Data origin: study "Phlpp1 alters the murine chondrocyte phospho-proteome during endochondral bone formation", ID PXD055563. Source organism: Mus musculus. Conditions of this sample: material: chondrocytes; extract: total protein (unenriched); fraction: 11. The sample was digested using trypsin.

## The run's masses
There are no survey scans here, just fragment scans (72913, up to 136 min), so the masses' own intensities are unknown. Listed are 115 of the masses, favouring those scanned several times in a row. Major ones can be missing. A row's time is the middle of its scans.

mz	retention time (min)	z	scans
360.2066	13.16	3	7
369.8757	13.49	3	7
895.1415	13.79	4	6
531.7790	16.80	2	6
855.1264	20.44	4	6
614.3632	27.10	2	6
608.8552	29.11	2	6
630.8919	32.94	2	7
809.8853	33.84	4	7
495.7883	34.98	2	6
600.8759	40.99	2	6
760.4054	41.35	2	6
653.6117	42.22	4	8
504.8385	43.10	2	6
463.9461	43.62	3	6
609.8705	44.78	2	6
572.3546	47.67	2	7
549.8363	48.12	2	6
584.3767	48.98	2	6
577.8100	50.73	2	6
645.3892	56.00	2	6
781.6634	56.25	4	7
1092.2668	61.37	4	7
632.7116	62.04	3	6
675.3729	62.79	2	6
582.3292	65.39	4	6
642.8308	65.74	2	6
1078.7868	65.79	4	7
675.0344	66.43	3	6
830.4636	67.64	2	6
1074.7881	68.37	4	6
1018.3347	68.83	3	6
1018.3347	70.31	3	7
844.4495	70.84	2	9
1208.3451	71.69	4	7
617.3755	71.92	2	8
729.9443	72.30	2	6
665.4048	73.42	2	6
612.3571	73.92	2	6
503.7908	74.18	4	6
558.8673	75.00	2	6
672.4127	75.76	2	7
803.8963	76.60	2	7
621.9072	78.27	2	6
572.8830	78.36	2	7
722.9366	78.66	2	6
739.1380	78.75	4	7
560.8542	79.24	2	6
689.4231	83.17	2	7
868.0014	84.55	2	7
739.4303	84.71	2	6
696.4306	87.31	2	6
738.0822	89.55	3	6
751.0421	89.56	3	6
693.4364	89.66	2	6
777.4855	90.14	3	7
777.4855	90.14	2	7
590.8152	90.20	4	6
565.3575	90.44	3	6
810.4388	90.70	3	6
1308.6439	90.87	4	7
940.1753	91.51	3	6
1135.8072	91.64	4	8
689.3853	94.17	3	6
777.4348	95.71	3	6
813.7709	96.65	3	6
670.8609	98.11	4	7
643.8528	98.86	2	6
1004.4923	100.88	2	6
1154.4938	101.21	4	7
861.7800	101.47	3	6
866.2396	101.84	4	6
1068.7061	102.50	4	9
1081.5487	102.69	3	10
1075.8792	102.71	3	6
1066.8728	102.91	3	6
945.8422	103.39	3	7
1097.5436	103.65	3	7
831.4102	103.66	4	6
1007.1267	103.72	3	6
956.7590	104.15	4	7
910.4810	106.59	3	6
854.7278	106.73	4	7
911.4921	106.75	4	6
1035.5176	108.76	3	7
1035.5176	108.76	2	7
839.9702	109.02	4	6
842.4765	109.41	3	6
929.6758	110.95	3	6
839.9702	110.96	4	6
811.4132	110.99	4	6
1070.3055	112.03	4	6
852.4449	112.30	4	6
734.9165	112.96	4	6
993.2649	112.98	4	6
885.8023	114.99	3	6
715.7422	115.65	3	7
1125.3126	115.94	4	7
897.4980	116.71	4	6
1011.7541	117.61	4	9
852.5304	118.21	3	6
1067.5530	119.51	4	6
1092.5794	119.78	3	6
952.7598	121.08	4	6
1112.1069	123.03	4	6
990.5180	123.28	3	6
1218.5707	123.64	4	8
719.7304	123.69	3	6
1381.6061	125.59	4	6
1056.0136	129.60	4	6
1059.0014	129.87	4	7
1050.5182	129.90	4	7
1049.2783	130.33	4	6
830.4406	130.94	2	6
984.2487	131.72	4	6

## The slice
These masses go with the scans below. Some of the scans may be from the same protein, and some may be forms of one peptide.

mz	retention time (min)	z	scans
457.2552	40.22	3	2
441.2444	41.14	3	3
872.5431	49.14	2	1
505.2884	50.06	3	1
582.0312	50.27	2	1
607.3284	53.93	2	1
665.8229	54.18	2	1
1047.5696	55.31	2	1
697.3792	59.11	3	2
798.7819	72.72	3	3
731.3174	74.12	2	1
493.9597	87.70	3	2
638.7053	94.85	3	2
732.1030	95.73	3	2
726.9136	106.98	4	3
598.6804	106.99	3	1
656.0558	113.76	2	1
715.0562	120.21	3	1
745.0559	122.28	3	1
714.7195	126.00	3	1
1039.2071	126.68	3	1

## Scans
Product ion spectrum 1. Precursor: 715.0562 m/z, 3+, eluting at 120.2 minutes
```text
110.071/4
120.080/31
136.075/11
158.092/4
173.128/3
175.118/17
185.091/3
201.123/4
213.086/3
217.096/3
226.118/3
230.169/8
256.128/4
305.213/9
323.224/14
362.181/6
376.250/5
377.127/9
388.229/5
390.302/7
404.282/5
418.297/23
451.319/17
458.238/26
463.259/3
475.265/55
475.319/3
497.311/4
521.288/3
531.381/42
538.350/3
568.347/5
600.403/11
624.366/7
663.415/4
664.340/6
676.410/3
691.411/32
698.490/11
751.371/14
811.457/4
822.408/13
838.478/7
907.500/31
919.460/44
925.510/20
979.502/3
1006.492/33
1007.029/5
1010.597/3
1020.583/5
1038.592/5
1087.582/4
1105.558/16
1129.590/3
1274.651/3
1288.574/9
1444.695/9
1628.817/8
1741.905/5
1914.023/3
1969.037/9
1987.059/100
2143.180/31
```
Best candidate: [TMTpro]-LIC[Carbamidomethyl]FSLVSPASFENVR (confidence 99%)
Source protein: Ras-related C3 botulinum toxin substrate 1 (Rac1, P63001) (or a close relative)
Assigned peaks:
120.08 imm. F
158.09 y1-NH3
173.13 SL-CO internal
175.12 y1
185.09 SP internal
201.12 SL internal
256.13 SPA internal
305.21 cleaved tag
388.23 y3
390.30 a1
418.30 b1
531.38 b2
663.42 a3
664.34 y5
691.41 b3
751.37 y6
822.41 y7
838.48 b4
907.50 b5-H2O
919.46 y8
925.51 b5
1006.49 y9
1010.60 a6
1020.58 b6-H2O
1038.59 b6
1105.56 y10
1969.04 b15

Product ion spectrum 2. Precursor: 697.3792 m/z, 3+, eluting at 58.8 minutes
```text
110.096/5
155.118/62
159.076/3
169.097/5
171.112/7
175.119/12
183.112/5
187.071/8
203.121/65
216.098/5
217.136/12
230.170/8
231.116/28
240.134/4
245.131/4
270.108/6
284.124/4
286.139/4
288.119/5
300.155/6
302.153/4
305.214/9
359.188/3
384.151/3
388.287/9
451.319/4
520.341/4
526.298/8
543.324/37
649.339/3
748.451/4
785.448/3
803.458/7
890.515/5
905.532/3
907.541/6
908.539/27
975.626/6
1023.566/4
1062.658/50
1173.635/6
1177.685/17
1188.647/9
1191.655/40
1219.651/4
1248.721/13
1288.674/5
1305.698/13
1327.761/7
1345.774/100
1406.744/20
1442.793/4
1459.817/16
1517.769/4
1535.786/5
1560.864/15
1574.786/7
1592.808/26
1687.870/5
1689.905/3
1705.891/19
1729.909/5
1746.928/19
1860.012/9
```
Best candidate: VMLGETNPADSK[TMTpro]PGTIR (confidence 99%)
Source protein: Nucleoside diphosphate kinase (Nme1nme2, E9PZF0) (or a close relative)
Assigned peaks:
159.08 GT internal
169.10 PA internal
171.11 LG internal
175.12 y1
187.07 GE internal
203.12 a2
216.10 TN internal
217.14 ML-CO internal
231.12 b2
245.13 ML internal
270.11 GET-H2O internal
284.12 PAD internal
288.12 GET internal
300.16 LGE internal
302.15 MLG internal
305.21 cleaved tag
520.34 SK[TMTpro] internal
526.30 y5-NH3
543.32 y5
803.46 PADSK[TMTpro] internal
975.63 y6
1062.66 y7
1177.69 y8
1248.72 y9
1327.76 y10-H2O
1345.77 y10
1442.79 y11-NH3
1459.82 y11
1560.86 y12
1689.91 y13
1729.91 y14-NH3
1746.93 y14
1860.01 y15

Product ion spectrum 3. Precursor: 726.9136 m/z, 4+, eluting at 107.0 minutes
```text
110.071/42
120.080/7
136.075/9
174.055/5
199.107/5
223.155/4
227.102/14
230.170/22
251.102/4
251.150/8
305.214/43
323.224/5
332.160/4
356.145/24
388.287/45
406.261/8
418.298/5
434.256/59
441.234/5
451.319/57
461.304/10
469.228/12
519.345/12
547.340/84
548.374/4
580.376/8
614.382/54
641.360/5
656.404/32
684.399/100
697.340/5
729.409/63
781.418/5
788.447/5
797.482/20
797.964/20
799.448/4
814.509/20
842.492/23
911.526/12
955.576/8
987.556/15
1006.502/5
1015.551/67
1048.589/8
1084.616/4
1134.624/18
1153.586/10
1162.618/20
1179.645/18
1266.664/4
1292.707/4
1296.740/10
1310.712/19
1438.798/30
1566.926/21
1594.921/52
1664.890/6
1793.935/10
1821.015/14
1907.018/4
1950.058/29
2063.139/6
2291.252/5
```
Best candidate: [TMTpro]-EIHLW[Dioxidation]FK[TMTpro]PEELIDYK[TMTpro] (confidence 90%)
Source protein: Nucleoside diphosphate kinase (Nme1nme2, E9PZF0)
Assigned peaks:
110.07 imm. H
120.08 imm. F
136.08 imm. Y
199.11 PE-CO internal
223.16 IH-CO internal
227.10 PE internal
251.15 IH internal
305.21 cleaved tag
332.16 LW[Dioxidation] internal
356.15 PEE internal
406.26 a1
434.26 b1
451.32 y1
469.23 PEEL internal
519.35 a2
547.34 b2
580.38 FK[TMTpro] internal
614.38 y2
656.40 a3
684.40 b3
697.34 PEELID internal
729.41 y3
788.45 K[TMTpro]PEE internal
797.48 b4
797.96 b7 2+
842.49 y4
911.53 LW[Dioxidation]FK[TMTpro] internal
955.58 y5
987.56 a5
1015.55 b5
1084.62 y6
1134.62 a6
1162.62 b6
1179.65 y13 2+
1292.71 y8-H2O
1310.71 y8
1566.93 a7
1594.92 b7
1821.02 b9
1950.06 b10
2063.14 b11
2291.25 b13

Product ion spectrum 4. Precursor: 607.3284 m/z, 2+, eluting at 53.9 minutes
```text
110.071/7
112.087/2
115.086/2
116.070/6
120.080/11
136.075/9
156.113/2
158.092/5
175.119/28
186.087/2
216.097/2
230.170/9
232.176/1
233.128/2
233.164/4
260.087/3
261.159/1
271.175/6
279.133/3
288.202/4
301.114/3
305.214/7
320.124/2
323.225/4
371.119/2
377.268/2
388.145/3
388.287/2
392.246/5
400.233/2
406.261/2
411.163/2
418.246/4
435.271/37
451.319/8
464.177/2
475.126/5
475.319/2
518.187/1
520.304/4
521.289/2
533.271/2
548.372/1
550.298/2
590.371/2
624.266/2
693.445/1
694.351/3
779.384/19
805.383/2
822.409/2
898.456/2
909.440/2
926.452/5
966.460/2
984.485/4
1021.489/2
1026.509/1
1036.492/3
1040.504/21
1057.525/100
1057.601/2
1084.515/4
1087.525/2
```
Best candidate: [TMTpro]-SQSGDFLR (confidence 99%)
Source protein: Peptidyl-prolyl cis-trans isomerase FKBP9 (Fkbp9, Q9Z247)
Assigned peaks:
112.09 imm. R-NH3
120.08 imm. F
158.09 y1-NH3
175.12 y1
260.09 SGD internal
271.18 y2-NH3
288.20 y2
305.21 cleaved tag
320.12 GDF internal
388.15 QSGD internal
392.25 b1
418.25 y3-NH3
435.27 y3
520.30 b2
533.27 y4-NH3
550.30 y4
694.35 y6
779.38 b5
805.38 y7-NH3
822.41 y7
898.46 a6
926.45 b6

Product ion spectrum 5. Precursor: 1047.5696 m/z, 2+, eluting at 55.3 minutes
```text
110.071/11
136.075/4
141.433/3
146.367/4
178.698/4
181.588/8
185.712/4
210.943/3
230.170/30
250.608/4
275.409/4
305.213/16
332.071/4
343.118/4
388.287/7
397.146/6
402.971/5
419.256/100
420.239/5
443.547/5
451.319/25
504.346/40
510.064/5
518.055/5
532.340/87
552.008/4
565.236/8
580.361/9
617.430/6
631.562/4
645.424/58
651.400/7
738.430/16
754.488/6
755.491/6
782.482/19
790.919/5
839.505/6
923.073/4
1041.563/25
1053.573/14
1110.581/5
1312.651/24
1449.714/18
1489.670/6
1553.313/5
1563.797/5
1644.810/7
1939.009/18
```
Best candidate: [TMTpro]-NIIHGSDSVESAEK[TMTpro] (confidence 99%)
Source protein: Nucleoside diphosphate kinase (Nme1nme2, E9PZF0)
Assigned peaks:
110.07 imm. H
305.21 cleaved tag
397.15 HGSD internal
419.26 b1
451.32 y1
504.35 a2
532.34 b2
580.36 y2
617.43 a3
645.42 b3
651.40 y3
738.43 y4
754.49 a4
782.48 b4
839.51 b5
1041.56 b7
1053.57 y7
1110.58 b8-H2O
1312.65 y10
1449.71 y11

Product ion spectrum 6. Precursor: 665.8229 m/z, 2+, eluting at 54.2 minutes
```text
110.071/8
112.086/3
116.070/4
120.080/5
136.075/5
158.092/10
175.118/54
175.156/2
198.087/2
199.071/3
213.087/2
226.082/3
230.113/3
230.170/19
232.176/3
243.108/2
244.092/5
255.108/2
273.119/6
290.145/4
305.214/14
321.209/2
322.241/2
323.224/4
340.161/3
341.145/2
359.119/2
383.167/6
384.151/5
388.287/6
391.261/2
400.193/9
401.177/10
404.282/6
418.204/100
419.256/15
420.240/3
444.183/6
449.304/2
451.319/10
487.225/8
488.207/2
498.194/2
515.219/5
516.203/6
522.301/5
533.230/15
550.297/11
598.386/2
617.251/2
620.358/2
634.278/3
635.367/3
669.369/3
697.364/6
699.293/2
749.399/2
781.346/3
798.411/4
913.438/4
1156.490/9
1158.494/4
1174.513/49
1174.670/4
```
Best candidate: [TMTpro]-NMFTN[Deamidated]QDR (confidence 99%)
Source protein: Peptidyl-prolyl cis-trans isomerase FKBP9 (Fkbp9, Q9Z247)
Assigned peaks:
112.09 imm. R-NH3
120.08 imm. F
158.09 y1-NH3
175.12 y1
244.09 N[Deamidated]Q internal
273.12 y2-NH3
290.15 y2
305.21 cleaved tag
359.12 N[Deamidated]QD internal
391.26 a1
400.19 y3-H2O
401.18 y3-NH3
418.20 y3
419.26 b1
515.22 y4-H2O
516.20 y4-NH3
522.30 a2
533.23 y4
550.30 b2
617.25 y5-NH3
634.28 y5
669.37 a3
697.36 b3
781.35 y6
798.41 b4
913.44 b5

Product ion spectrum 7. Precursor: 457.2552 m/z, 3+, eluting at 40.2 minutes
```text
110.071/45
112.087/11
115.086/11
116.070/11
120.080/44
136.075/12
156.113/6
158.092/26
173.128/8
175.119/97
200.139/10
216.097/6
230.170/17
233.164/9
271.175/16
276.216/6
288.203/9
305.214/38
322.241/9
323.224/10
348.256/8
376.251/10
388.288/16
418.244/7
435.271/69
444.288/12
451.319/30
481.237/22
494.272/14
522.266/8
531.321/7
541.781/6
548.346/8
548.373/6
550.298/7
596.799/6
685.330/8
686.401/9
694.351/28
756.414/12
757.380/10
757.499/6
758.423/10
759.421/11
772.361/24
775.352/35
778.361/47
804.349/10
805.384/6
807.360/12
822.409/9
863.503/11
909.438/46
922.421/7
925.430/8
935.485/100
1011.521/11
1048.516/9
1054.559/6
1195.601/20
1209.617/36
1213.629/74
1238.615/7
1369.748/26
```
Compared with scan 4, this peptide measures about 156.10 Da heavier. The peaks in common include that scan's y1, y2, y3, y4, y6 and y7. Shifted by that mass: that scan's b1 to 548.35 (b2 here), b5 to 935.49 (b6 here).
Best candidate: [TMTpro]-RSQSGDFLR (confidence 99%)
Source protein: Peptidyl-prolyl cis-trans isomerase FKBP9 (Fkbp9, Q9Z247)
Assigned peaks:
112.09 imm. R-NH3
120.08 imm. F
158.09 y1-NH3
175.12 y1
271.18 y2-NH3
288.20 y2
305.21 cleaved tag
418.24 y3-NH3
435.27 y3
531.32 b2-NH3
541.78 b7 2+
548.35 b2
550.30 y4
694.35 y6
805.38 y7-NH3
822.41 y7
909.44 y8
935.49 b6
1369.75 prec

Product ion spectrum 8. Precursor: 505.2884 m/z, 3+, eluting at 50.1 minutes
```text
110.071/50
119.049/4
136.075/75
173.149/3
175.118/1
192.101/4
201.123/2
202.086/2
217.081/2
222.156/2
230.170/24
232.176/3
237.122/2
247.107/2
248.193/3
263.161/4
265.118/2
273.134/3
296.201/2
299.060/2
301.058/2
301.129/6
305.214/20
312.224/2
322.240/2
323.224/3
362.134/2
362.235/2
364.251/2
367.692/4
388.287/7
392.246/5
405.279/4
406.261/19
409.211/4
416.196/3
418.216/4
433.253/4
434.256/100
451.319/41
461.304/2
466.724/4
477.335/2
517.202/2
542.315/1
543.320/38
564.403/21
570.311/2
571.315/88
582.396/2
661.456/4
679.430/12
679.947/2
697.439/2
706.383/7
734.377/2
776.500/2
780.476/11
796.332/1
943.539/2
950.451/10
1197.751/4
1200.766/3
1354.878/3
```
Best candidate: [TMTpro]-EHYTDLK[TMTpro] (confidence 99%)
Source protein: Nucleoside diphosphate kinase (Nme1nme2, E9PZF0)
Assigned peaks:
110.07 imm. H
136.08 imm. Y
217.08 TD internal
237.12 YT-CO internal
247.11 YT-H2O internal
265.12 YT internal
273.13 HY-CO internal
301.13 HY internal
305.21 cleaved tag
367.69 b3 2+
406.26 a1
409.21 b4-H2O 2+
418.22 b4 2+
434.26 b1
451.32 y1
466.72 b5-H2O 2+
517.20 HYTD internal
543.32 a2
564.40 y2
571.32 b2
679.43 y3
706.38 a3
734.38 b3
780.48 y4
943.54 y5
950.45 b5

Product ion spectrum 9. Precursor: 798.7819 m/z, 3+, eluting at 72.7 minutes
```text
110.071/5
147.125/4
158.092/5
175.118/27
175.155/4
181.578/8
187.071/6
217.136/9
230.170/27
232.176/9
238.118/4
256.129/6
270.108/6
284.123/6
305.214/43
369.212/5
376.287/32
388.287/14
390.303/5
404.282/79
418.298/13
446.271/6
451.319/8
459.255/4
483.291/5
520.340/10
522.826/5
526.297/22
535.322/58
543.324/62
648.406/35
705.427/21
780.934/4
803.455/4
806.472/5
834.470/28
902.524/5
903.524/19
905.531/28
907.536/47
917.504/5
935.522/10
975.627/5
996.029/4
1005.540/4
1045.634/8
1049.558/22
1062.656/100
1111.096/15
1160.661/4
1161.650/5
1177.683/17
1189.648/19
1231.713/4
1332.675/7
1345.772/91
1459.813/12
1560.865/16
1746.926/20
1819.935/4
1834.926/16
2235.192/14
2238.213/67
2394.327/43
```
Against scan 2, the neutral mass is about 304.21 Da heavier. Recurring here: scan 2's y5, y6, y7, y8, y10, y11, y12 and y14. Moved by the same mass: that scan's b2 to 535.32.
Best candidate: [TMTpro]-VMLGETNPADSK[TMTpro]PGTIR (confidence 99%)
Source protein: Nucleoside diphosphate kinase (Nme1nme2, E9PZF0) (or a close relative)
Assigned peaks:
158.09 y1-NH3
175.12 y1
187.07 GE internal
238.12 PGT-H2O internal
256.13 PGT internal
284.12 PAD internal
305.21 cleaved tag
369.21 PGTI internal
376.29 a1
404.28 b1
446.27 y4
520.34 SK[TMTpro] internal
522.83 y7-H2O 2+
526.30 y5-NH3
535.32 b2
543.32 y5
648.41 b3
705.43 b4
780.93 y12 2+
803.46 PADSK[TMTpro] internal
806.47 a5
834.47 b5
917.50 b6-H2O
935.52 b6
975.63 y6
996.03 y16 2+
1045.63 y7-NH3
1049.56 b7
1062.66 y7
1160.66 y8-NH3
1177.68 y8
1332.68 b10
1345.77 y10
1459.81 y11
1560.87 y12
1746.93 y14
2394.33 prec

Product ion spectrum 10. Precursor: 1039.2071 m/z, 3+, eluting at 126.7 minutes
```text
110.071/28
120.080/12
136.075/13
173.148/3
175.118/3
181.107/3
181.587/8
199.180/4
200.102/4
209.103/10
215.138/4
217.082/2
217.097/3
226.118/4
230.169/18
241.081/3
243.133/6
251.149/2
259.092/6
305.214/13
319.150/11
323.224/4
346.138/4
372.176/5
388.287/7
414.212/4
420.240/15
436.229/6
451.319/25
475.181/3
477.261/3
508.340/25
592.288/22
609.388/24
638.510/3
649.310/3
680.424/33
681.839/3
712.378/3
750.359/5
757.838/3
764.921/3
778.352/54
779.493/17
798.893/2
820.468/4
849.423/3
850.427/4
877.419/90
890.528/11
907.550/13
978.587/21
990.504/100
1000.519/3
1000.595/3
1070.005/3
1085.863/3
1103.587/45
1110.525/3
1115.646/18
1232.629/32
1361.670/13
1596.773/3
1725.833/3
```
Best candidate: [TMTpro]-DGN[Deamidated]GEVLLEEFSEYIHAQVATGK[TMTpro] (confidence 99%)
Source protein: Peptidyl-prolyl cis-trans isomerase FKBP9 (Fkbp9, Q9Z247)
Assigned peaks:
110.07 imm. H
120.08 imm. F
136.08 imm. Y
181.11 HA-CO internal
200.10 AQ internal
209.10 HA internal
215.14 LE-CO internal
217.08 SE internal
241.08 EE-H2O internal
243.13 LE internal
251.15 IH internal
259.09 EE internal
305.21 cleaved tag
372.18 LEE internal
414.21 YIH internal
420.24 b1
436.23 HAQV internal
451.32 y1
477.26 b2
508.34 y2
592.29 b3
609.39 y3
649.31 b4
680.42 y4
750.36 a5
778.35 b5
779.49 y5
849.42 a6
877.42 b6
890.53 y6-NH3
907.55 y6
978.59 y7
990.50 b7
1103.59 b8
1115.65 y8
1232.63 b9
1361.67 b10

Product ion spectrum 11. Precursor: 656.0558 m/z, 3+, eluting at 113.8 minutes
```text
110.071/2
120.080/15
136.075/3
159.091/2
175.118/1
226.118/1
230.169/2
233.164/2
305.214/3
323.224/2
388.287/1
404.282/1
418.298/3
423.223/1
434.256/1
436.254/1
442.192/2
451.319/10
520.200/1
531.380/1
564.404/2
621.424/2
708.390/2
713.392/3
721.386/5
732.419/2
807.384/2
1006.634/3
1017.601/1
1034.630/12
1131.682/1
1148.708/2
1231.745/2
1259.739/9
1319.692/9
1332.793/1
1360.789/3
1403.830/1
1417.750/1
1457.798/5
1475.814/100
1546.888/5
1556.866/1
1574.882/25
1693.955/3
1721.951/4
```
Best candidate: [TMTpro]-LRPLSYPQTDVFLI (confidence 90%)
Source protein: Ras-related C3 botulinum toxin substrate 1 (Rac1, P63001) (or a close relative)
Assigned peaks:
120.08 imm. F
136.08 imm. Y
226.12 PQ internal
305.21 cleaved tag
418.30 b1
442.19 PQTD internal
1006.63 a6
1017.60 b6-NH3
1034.63 b6
1131.68 b7
1231.75 a8
1259.74 b8
1332.79 a9
1360.79 b9
1457.80 b10-H2O
1475.81 b10
1546.89 a11
1556.87 b11-H2O
1574.88 b11
1693.96 a12
1721.95 b12

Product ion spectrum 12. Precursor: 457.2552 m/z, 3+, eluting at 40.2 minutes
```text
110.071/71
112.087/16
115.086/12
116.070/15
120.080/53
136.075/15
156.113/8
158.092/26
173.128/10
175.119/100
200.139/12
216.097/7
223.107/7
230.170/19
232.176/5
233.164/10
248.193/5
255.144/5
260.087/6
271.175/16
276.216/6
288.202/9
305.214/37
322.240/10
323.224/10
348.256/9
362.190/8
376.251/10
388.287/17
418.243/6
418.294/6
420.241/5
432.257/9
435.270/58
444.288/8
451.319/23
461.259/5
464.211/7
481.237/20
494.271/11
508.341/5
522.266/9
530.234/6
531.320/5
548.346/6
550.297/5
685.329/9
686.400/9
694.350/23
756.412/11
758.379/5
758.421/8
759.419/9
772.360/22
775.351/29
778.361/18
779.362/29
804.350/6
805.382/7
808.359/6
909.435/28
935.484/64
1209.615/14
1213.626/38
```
Same precursor as scan 7 and at about the same time. The peaks in common include that scan's b2, b6, y1, y2, y3, y4, y6 and y8.
Best candidate: [TMTpro]-RSQSGDFLR (confidence 99%)
Source protein: Peptidyl-prolyl cis-trans isomerase FKBP9 (Fkbp9, Q9Z247)
Assigned peaks:
112.09 imm. R-NH3
120.08 imm. F
158.09 y1-NH3
175.12 y1
260.09 SGD internal
271.18 y2-NH3
288.20 y2
305.21 cleaved tag
418.24 y3-NH3
435.27 y3
531.32 b2-NH3
548.35 b2
550.30 y4
694.35 y6
805.38 y7-NH3
909.44 y8
935.48 b6

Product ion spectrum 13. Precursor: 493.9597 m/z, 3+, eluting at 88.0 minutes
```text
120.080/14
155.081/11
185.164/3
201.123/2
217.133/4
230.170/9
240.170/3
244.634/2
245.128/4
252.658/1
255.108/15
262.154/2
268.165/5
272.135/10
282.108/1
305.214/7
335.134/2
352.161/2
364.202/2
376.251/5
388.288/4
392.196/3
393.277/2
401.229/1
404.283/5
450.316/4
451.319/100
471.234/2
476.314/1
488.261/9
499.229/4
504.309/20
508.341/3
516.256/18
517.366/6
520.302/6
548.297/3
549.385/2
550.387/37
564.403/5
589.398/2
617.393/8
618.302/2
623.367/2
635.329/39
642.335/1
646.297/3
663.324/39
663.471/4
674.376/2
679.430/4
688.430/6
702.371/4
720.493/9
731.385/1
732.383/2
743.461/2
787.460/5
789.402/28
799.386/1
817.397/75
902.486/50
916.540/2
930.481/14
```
Best candidate: DRPFFPGLVK[TMTpro] (confidence 99%)
Source protein: Nucleoside diphosphate kinase (Nme1nme2, E9PZF0)
Assigned peaks:
120.08 imm. F
155.08 PG internal
217.13 PF-CO internal
245.13 PF internal
255.11 b2-NH3
268.17 PGL internal
272.14 b2
305.21 cleaved tag
352.16 b3-NH3
392.20 PFF internal
401.23 RPF internal
451.32 y1
488.26 a4
499.23 b4-NH3
516.26 b4
548.30 RPFF internal
550.39 y2
635.33 a5
646.30 b5-NH3
663.32 b5
663.47 y3
720.49 y4
789.40 a7
799.39 b7-H2O
817.40 b7
902.49 a8
930.48 b8

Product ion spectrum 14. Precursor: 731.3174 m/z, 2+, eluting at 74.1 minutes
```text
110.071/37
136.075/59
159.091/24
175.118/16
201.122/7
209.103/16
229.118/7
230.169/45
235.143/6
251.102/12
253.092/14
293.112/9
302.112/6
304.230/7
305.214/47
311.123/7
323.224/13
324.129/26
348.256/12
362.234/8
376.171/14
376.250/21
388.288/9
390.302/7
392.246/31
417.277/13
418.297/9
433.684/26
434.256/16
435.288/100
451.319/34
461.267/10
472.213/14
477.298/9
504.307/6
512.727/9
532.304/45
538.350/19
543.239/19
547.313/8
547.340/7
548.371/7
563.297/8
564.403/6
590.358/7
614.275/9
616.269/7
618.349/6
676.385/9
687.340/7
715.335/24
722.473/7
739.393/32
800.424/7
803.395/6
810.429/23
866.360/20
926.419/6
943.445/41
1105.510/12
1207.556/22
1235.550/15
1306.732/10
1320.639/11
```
Best candidate: [TMTpro]-SC[Trioxidation]AHDWVYE (confidence 90%)
Source protein: Nucleoside diphosphate kinase (Nme1nme2, E9PZF0)
Assigned peaks:
110.07 imm. H
136.08 imm. Y
159.09 imm. W
293.11 y2-H2O
305.21 cleaved tag
311.12 y2
324.13 AHD internal
376.17 b4 2+
392.25 b1
433.68 b5 2+
543.24 b2
614.28 b3
866.36 b5

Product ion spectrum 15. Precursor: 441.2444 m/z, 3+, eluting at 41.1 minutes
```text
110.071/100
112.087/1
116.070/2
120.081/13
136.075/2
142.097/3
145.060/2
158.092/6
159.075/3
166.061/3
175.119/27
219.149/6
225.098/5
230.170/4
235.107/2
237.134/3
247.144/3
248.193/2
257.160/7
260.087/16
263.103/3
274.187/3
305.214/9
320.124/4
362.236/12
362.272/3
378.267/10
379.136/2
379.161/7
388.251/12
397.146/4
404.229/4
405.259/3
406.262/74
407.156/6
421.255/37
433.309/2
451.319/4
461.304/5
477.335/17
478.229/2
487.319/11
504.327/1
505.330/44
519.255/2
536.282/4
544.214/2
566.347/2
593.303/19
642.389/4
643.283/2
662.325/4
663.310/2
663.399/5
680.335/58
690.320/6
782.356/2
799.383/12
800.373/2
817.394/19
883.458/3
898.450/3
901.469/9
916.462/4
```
Best candidate: [TMTpro]-TVHSGDFVR (confidence 99%)
Source protein: Peptidyl-prolyl cis-trans isomerase FKBP9 (Fkbp9, Q9Z247)
Assigned peaks:
110.07 imm. H
112.09 imm. R-NH3
120.08 imm. F
145.06 SG internal
158.09 y1-NH3
175.12 y1
219.15 FV-CO internal
225.10 HS internal
235.11 DF-CO internal
237.13 VH internal
247.14 FV internal
257.16 y2-NH3
260.09 SGD internal
263.10 DF internal
274.19 y2
305.21 cleaved tag
320.12 GDF internal
378.27 a1
397.15 HSGD internal
404.23 y3-NH3
406.26 b1
407.16 SGDF internal
421.26 y3
477.34 a2
487.32 b2-H2O
505.33 b2
519.26 y4-NH3
536.28 y4
593.30 y5
642.39 b3
662.33 y6-H2O
663.31 y6-NH3
680.34 y6
799.38 y7-H2O
800.37 y7-NH3
817.39 y7
883.46 b6-H2O
898.45 y8-H2O
901.47 b6
916.46 y8

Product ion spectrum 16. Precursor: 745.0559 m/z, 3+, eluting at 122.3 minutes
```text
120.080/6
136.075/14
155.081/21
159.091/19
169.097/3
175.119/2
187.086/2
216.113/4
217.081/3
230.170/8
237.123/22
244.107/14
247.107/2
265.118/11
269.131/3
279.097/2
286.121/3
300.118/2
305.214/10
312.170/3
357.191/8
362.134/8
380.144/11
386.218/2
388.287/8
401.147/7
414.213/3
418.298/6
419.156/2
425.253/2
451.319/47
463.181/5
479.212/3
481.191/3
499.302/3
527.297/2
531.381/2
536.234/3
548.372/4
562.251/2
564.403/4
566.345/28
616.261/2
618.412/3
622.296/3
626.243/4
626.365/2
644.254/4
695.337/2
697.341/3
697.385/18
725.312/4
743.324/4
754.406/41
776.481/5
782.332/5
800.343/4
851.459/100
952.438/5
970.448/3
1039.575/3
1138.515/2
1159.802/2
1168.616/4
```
Best candidate: TYDTYVGIGWLIPGMDK[TMTpro] (confidence 99%)
Source protein: Peptidyl-prolyl cis-trans isomerase FKBP9 (Fkbp9, Q9Z247)
Assigned peaks:
136.08 imm. Y
155.08 PG internal
159.09 imm. W
216.11 GW-CO internal
217.08 DT internal
237.12 a2
244.11 GW internal
247.11 b2-H2O
265.12 b2
279.10 YD internal
286.12 PGM internal
305.21 cleaved tag
357.19 IGW internal
362.13 b3-H2O
380.14 b3
401.15 PGMD internal
414.21 GIGW internal
451.32 y1
463.18 b4-H2O
479.21 DTYV internal
481.19 b4
566.35 y2
616.26 a5
626.24 b5-H2O
644.25 b5
697.39 y3
725.31 b6-H2O
743.32 b6
754.41 y4
782.33 b7-H2O
800.34 b7
851.46 y5
952.44 b9-H2O
970.45 b9
1138.52 b10-H2O

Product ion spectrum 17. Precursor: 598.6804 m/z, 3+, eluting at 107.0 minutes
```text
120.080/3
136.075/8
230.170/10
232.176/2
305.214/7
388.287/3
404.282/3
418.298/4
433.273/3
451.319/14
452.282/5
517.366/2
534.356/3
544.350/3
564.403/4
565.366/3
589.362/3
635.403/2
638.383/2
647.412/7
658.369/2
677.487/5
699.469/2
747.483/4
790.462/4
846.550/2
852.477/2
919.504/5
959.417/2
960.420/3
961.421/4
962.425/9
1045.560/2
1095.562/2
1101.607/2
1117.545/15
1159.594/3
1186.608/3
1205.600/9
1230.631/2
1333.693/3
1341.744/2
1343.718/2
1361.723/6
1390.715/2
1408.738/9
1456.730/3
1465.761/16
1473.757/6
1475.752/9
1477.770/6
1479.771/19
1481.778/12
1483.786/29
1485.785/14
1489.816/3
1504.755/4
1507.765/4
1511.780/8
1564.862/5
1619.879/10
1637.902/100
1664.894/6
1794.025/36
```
Best candidate: [TMTpro]-FLQASEDLLK[TMTpro] plus a sodium ion in place of a proton (+21.982 Da), site not determined (confidence 40%) / other (confidence 60%)
Source protein: Nucleoside diphosphate kinase (Nme1nme2, E9PZF0), if the peptide is right
Assigned peaks:
120.08 imm. F
305.21 cleaved tag
451.32 y1
452.28 b1
564.40 y2
565.37 b2
677.49 y3
1101.61 y7
1117.55 b7
1230.63 b8
1343.72 b9
1794.03 prec

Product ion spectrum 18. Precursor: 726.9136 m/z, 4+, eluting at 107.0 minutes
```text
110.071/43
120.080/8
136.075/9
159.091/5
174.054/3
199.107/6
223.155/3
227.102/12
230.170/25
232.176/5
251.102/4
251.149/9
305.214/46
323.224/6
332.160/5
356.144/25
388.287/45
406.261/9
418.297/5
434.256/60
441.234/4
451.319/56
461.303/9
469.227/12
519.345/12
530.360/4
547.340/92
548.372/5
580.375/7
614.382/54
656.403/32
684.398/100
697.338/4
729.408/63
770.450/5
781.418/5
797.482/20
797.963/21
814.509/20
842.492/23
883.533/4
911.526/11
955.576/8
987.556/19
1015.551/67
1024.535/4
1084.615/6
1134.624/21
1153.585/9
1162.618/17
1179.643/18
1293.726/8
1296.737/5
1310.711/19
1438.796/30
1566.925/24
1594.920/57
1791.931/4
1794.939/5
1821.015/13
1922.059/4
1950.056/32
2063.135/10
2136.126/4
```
Same precursor as scan 3 and at about the same time. Shared peaks include scan 3's y1, y2, y3, y4, y5, y6, y8 and y13 2+.
Best candidate: [TMTpro]-EIHLW[Dioxidation]FK[TMTpro]PEELIDYK[TMTpro] (confidence 90%)
Source protein: Nucleoside diphosphate kinase (Nme1nme2, E9PZF0)
Assigned peaks:
110.07 imm. H
120.08 imm. F
136.08 imm. Y
159.09 imm. W
199.11 PE-CO internal
223.16 IH-CO internal
227.10 PE internal
251.15 IH internal
305.21 cleaved tag
332.16 LW[Dioxidation] internal
356.14 PEE internal
406.26 a1
434.26 b1
451.32 y1
469.23 PEEL internal
519.35 a2
530.36 K[TMTpro]P internal
547.34 b2
580.38 FK[TMTpro] internal
614.38 y2
656.40 a3
684.40 b3
697.34 PEELID internal
729.41 y3
797.48 b4
797.96 b7 2+
842.49 y4
911.53 LW[Dioxidation]FK[TMTpro] internal
955.58 y5
987.56 a5
1015.55 b5
1084.62 y6
1134.62 a6
1162.62 b6
1179.64 y13 2+
1310.71 y8
1566.93 a7
1594.92 b7
1821.02 b9
1922.06 a10
1950.06 b10
2063.14 b11

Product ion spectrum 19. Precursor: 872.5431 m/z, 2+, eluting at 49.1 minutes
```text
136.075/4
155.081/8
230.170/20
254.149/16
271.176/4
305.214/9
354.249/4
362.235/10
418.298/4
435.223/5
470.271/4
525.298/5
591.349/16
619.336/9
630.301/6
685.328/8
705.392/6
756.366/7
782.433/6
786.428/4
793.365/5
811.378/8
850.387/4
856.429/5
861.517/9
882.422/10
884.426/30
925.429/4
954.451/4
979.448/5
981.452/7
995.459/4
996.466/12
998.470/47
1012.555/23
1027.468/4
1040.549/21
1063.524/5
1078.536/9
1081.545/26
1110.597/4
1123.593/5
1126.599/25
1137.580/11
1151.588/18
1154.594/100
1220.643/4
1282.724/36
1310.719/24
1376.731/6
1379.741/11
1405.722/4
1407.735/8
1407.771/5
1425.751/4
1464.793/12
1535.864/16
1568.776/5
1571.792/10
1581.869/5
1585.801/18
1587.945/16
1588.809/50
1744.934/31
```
Best candidate: [TMTpro]-LK[TMTpro]DQEAK[TMTpro] (confidence 60%) / other (confidence 40%)
Source protein: Peptidyl-prolyl cis-trans isomerase FKBP9 (Fkbp9, Q9Z247) (or a close relative), if the peptide is right
Assigned peaks:
305.21 cleaved tag
418.30 b1

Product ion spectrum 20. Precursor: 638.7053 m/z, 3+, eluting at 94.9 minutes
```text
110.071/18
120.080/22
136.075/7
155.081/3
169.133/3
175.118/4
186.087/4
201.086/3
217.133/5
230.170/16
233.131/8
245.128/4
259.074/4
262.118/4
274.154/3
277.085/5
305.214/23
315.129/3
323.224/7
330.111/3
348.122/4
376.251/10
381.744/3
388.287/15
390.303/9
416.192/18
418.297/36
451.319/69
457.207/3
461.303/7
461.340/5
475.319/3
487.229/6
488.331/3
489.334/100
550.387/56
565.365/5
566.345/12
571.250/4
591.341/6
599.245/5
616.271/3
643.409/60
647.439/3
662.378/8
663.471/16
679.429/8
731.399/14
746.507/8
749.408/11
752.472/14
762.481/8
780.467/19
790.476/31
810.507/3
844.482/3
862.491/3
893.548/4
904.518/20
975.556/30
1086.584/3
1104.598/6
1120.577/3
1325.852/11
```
Best candidate: [TMTpro]-LAPGFNAEM[Oxidation]IVK[TMTpro] (confidence 99%)
Source protein: Peptidyl-prolyl cis-trans isomerase FKBP9 (Fkbp9, Q9Z247)
Assigned peaks:
120.08 imm. F
155.08 PG internal
186.09 NA internal
201.09 AE internal
259.07 EM[Oxidation]-H2O internal
262.12 FN internal
277.09 EM[Oxidation] internal
305.21 cleaved tag
315.13 NAE internal
330.11 AEM[Oxidation]-H2O internal
348.12 AEM[Oxidation] internal
390.30 a1
416.19 PGFN internal
418.30 b1
451.32 y1
461.34 a2
487.23 PGFNA internal
489.33 b2
550.39 y2
616.27 PGFNAE internal
643.41 b4
663.47 y3
746.51 y4-CH4SO
762.48 a5
790.48 b5
810.51 y4
904.52 b6
975.56 b7
1086.58 b8-H2O
1104.60 b8

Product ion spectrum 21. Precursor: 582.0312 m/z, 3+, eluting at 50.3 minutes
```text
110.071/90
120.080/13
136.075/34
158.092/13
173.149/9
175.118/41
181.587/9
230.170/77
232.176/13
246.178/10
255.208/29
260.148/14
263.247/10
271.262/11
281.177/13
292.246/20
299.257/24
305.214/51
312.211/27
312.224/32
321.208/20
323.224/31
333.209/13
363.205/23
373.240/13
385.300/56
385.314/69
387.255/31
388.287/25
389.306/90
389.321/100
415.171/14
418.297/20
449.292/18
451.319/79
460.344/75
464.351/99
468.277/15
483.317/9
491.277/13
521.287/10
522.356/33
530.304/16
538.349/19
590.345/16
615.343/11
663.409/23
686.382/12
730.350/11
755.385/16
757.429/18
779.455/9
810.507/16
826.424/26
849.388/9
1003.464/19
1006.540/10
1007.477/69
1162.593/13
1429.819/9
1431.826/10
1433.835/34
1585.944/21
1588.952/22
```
Best candidate: [TMTpro]-LK[TMTpro]DQEAK[TMTpro] (confidence 90%)
Source protein: Peptidyl-prolyl cis-trans isomerase FKBP9 (Fkbp9, Q9Z247) (or a close relative)
Assigned peaks:
305.21 cleaved tag
418.30 b1
451.32 y1
483.32 b3 2+
522.36 y2
779.46 y4

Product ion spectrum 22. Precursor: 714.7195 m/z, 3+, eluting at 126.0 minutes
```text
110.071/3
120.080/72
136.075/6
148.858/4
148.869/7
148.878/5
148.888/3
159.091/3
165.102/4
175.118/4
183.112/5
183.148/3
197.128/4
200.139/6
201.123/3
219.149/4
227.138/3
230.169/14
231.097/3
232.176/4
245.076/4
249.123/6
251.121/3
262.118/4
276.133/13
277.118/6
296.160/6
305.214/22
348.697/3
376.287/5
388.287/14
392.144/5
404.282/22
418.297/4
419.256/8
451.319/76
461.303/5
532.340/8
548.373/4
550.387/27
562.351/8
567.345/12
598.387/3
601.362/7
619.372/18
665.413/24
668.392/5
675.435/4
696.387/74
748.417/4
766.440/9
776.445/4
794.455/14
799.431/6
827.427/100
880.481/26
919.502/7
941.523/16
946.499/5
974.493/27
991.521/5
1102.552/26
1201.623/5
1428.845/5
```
Best candidate: [TMTpro]-VYEMFQVFEDVK[TMTpro] (confidence 99%)
Source protein: ATP-binding cassette sub-family D member 1 (Abcd1, P48410)
Assigned peaks:
120.08 imm. F
136.08 imm. Y
245.08 ED internal
249.12 FE-CO internal
276.13 FQ internal
277.12 FE internal
305.21 cleaved tag
376.29 a1
392.14 FED internal
404.28 b1
451.32 y1
550.39 y2
567.35 b2
665.41 y3
668.39 a3
696.39 b3
776.45 y4-H2O
794.46 y4
799.43 a4
827.43 b4
941.52 y5
946.50 a5
974.49 b5
1102.55 b6
1201.62 b7

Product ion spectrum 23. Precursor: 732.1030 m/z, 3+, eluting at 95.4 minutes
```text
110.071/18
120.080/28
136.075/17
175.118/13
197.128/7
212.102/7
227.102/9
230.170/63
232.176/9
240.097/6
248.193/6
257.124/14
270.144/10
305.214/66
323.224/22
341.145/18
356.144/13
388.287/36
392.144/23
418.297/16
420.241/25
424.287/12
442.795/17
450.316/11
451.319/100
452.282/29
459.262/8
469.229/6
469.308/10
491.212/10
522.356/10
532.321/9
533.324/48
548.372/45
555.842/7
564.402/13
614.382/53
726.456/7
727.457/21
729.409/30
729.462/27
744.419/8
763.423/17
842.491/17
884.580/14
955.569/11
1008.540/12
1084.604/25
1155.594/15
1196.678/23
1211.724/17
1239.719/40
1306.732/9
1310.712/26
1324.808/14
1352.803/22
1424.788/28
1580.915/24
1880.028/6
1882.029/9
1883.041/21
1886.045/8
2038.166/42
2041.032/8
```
Against scan 3, the neutral mass is about 710.34 Da lighter. Recurring here: that scan's y1, y2, y3, y4, y5 and y8. Shifted by that mass, divided by the ion's charge: that scan's b6 to 452.28 (b1 here), b7 to 884.58 (b2 here), b7 2+ to 442.80 (b2 2+ here), b10 to 1239.72 (b5 here), b11 to 1352.80 (b6 here).
Best candidate: [TMTpro]-FK[TMTpro]PEELIDYK[TMTpro] (confidence 99%)
Source protein: Nucleoside diphosphate kinase (Nme1nme2, E9PZF0)
Assigned peaks:
120.08 imm. F
136.08 imm. Y
305.21 cleaved tag
356.14 PEE internal
424.29 a1
442.80 b2 2+
451.32 y1
452.28 b1
469.23 PEEL internal
555.84 b4 2+
614.38 y2
729.41 y3
842.49 y4
884.58 b2
955.57 y5
1211.72 a5
1239.72 b5
1310.71 y8
1324.81 a6
1352.80 b6
1580.92 b8

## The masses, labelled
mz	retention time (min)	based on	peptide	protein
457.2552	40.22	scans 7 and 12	[TMTpro]-RSQSGDFLR	Fkbp9
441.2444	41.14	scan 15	[TMTpro]-TVHSGDFVR	Fkbp9
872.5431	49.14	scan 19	[TMTpro]-LK[TMTpro]DQEAK[TMTpro] (uncertain)	Fkbp9 (or a close relative), if the peptide is right
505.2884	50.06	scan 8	[TMTpro]-EHYTDLK[TMTpro]	Nme1nme2
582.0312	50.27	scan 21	[TMTpro]-LK[TMTpro]DQEAK[TMTpro]	Fkbp9 (or a close relative)
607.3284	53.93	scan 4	[TMTpro]-SQSGDFLR	Fkbp9
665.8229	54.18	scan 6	[TMTpro]-NMFTN[Deamidated]QDR	Fkbp9
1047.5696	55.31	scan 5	[TMTpro]-NIIHGSDSVESAEK[TMTpro]	Nme1nme2
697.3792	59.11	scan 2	VMLGETNPADSK[TMTpro]PGTIR	Nme1nme2 (or a close relative)
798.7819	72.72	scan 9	[TMTpro]-VMLGETNPADSK[TMTpro]PGTIR	Nme1nme2 (or a close relative)
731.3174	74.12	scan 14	[TMTpro]-SC[Trioxidation]AHDWVYE	Nme1nme2
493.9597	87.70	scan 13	DRPFFPGLVK[TMTpro]	Nme1nme2
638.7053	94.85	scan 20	[TMTpro]-LAPGFNAEM[Oxidation]IVK[TMTpro]	Fkbp9
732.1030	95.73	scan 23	[TMTpro]-FK[TMTpro]PEELIDYK[TMTpro]	Nme1nme2
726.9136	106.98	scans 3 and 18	[TMTpro]-EIHLW[Dioxidation]FK[TMTpro]PEELIDYK[TMTpro]	Nme1nme2
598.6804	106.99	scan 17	[TMTpro]-FLQASEDLLK[TMTpro] with a sodium ion in place of a proton (+21.982 Da); the site is not settled (only a guess)	Nme1nme2, if the peptide is right
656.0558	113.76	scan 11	[TMTpro]-LRPLSYPQTDVFLI	Rac1 (or a close relative)
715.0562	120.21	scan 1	[TMTpro]-LIC[Carbamidomethyl]FSLVSPASFENVR	Rac1 (or a close relative)
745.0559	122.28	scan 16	TYDTYVGIGWLIPGMDK[TMTpro]	Fkbp9
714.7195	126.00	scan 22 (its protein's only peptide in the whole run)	[TMTpro]-VYEMFQVFEDVK[TMTpro]	Abcd1 (rests on one peptide)
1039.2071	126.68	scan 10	[TMTpro]-DGN[Deamidated]GEVLLEEFSEYIHAQVATGK[TMTpro]	Fkbp9

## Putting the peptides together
- Scans 1 and 11: 2 peptides of Ras-related C3 botulinum toxin substrate 1 (Rac1, P63001). These scans cover residues 67-94 of its 192 residues. Each could also come from a close relative.
- Scans 2, 3, 5, 8, 9, 13, 14, 18 and 23: 7 peptides of Nucleoside diphosphate kinase (Nme1nme2, E9PZF0). These scans cover residues 50-56, 89-105, 172-181 and 230-267 of its 267 residues. 1 of the peptides could also come from a close relative. Scan 17 may belong here too.
- Scans 4, 6, 7, 10, 12, 15, 16, 20 and 21: 8 peptides of Peptidyl-prolyl cis-trans isomerase FKBP9 (Fkbp9, Q9Z247). These scans cover residues 50-58, 192-208, 274-282, 503-525, 528-547 and 560-566 of its 570 residues. 1 of the peptides could also come from a close relative. Scan 19 may belong here too.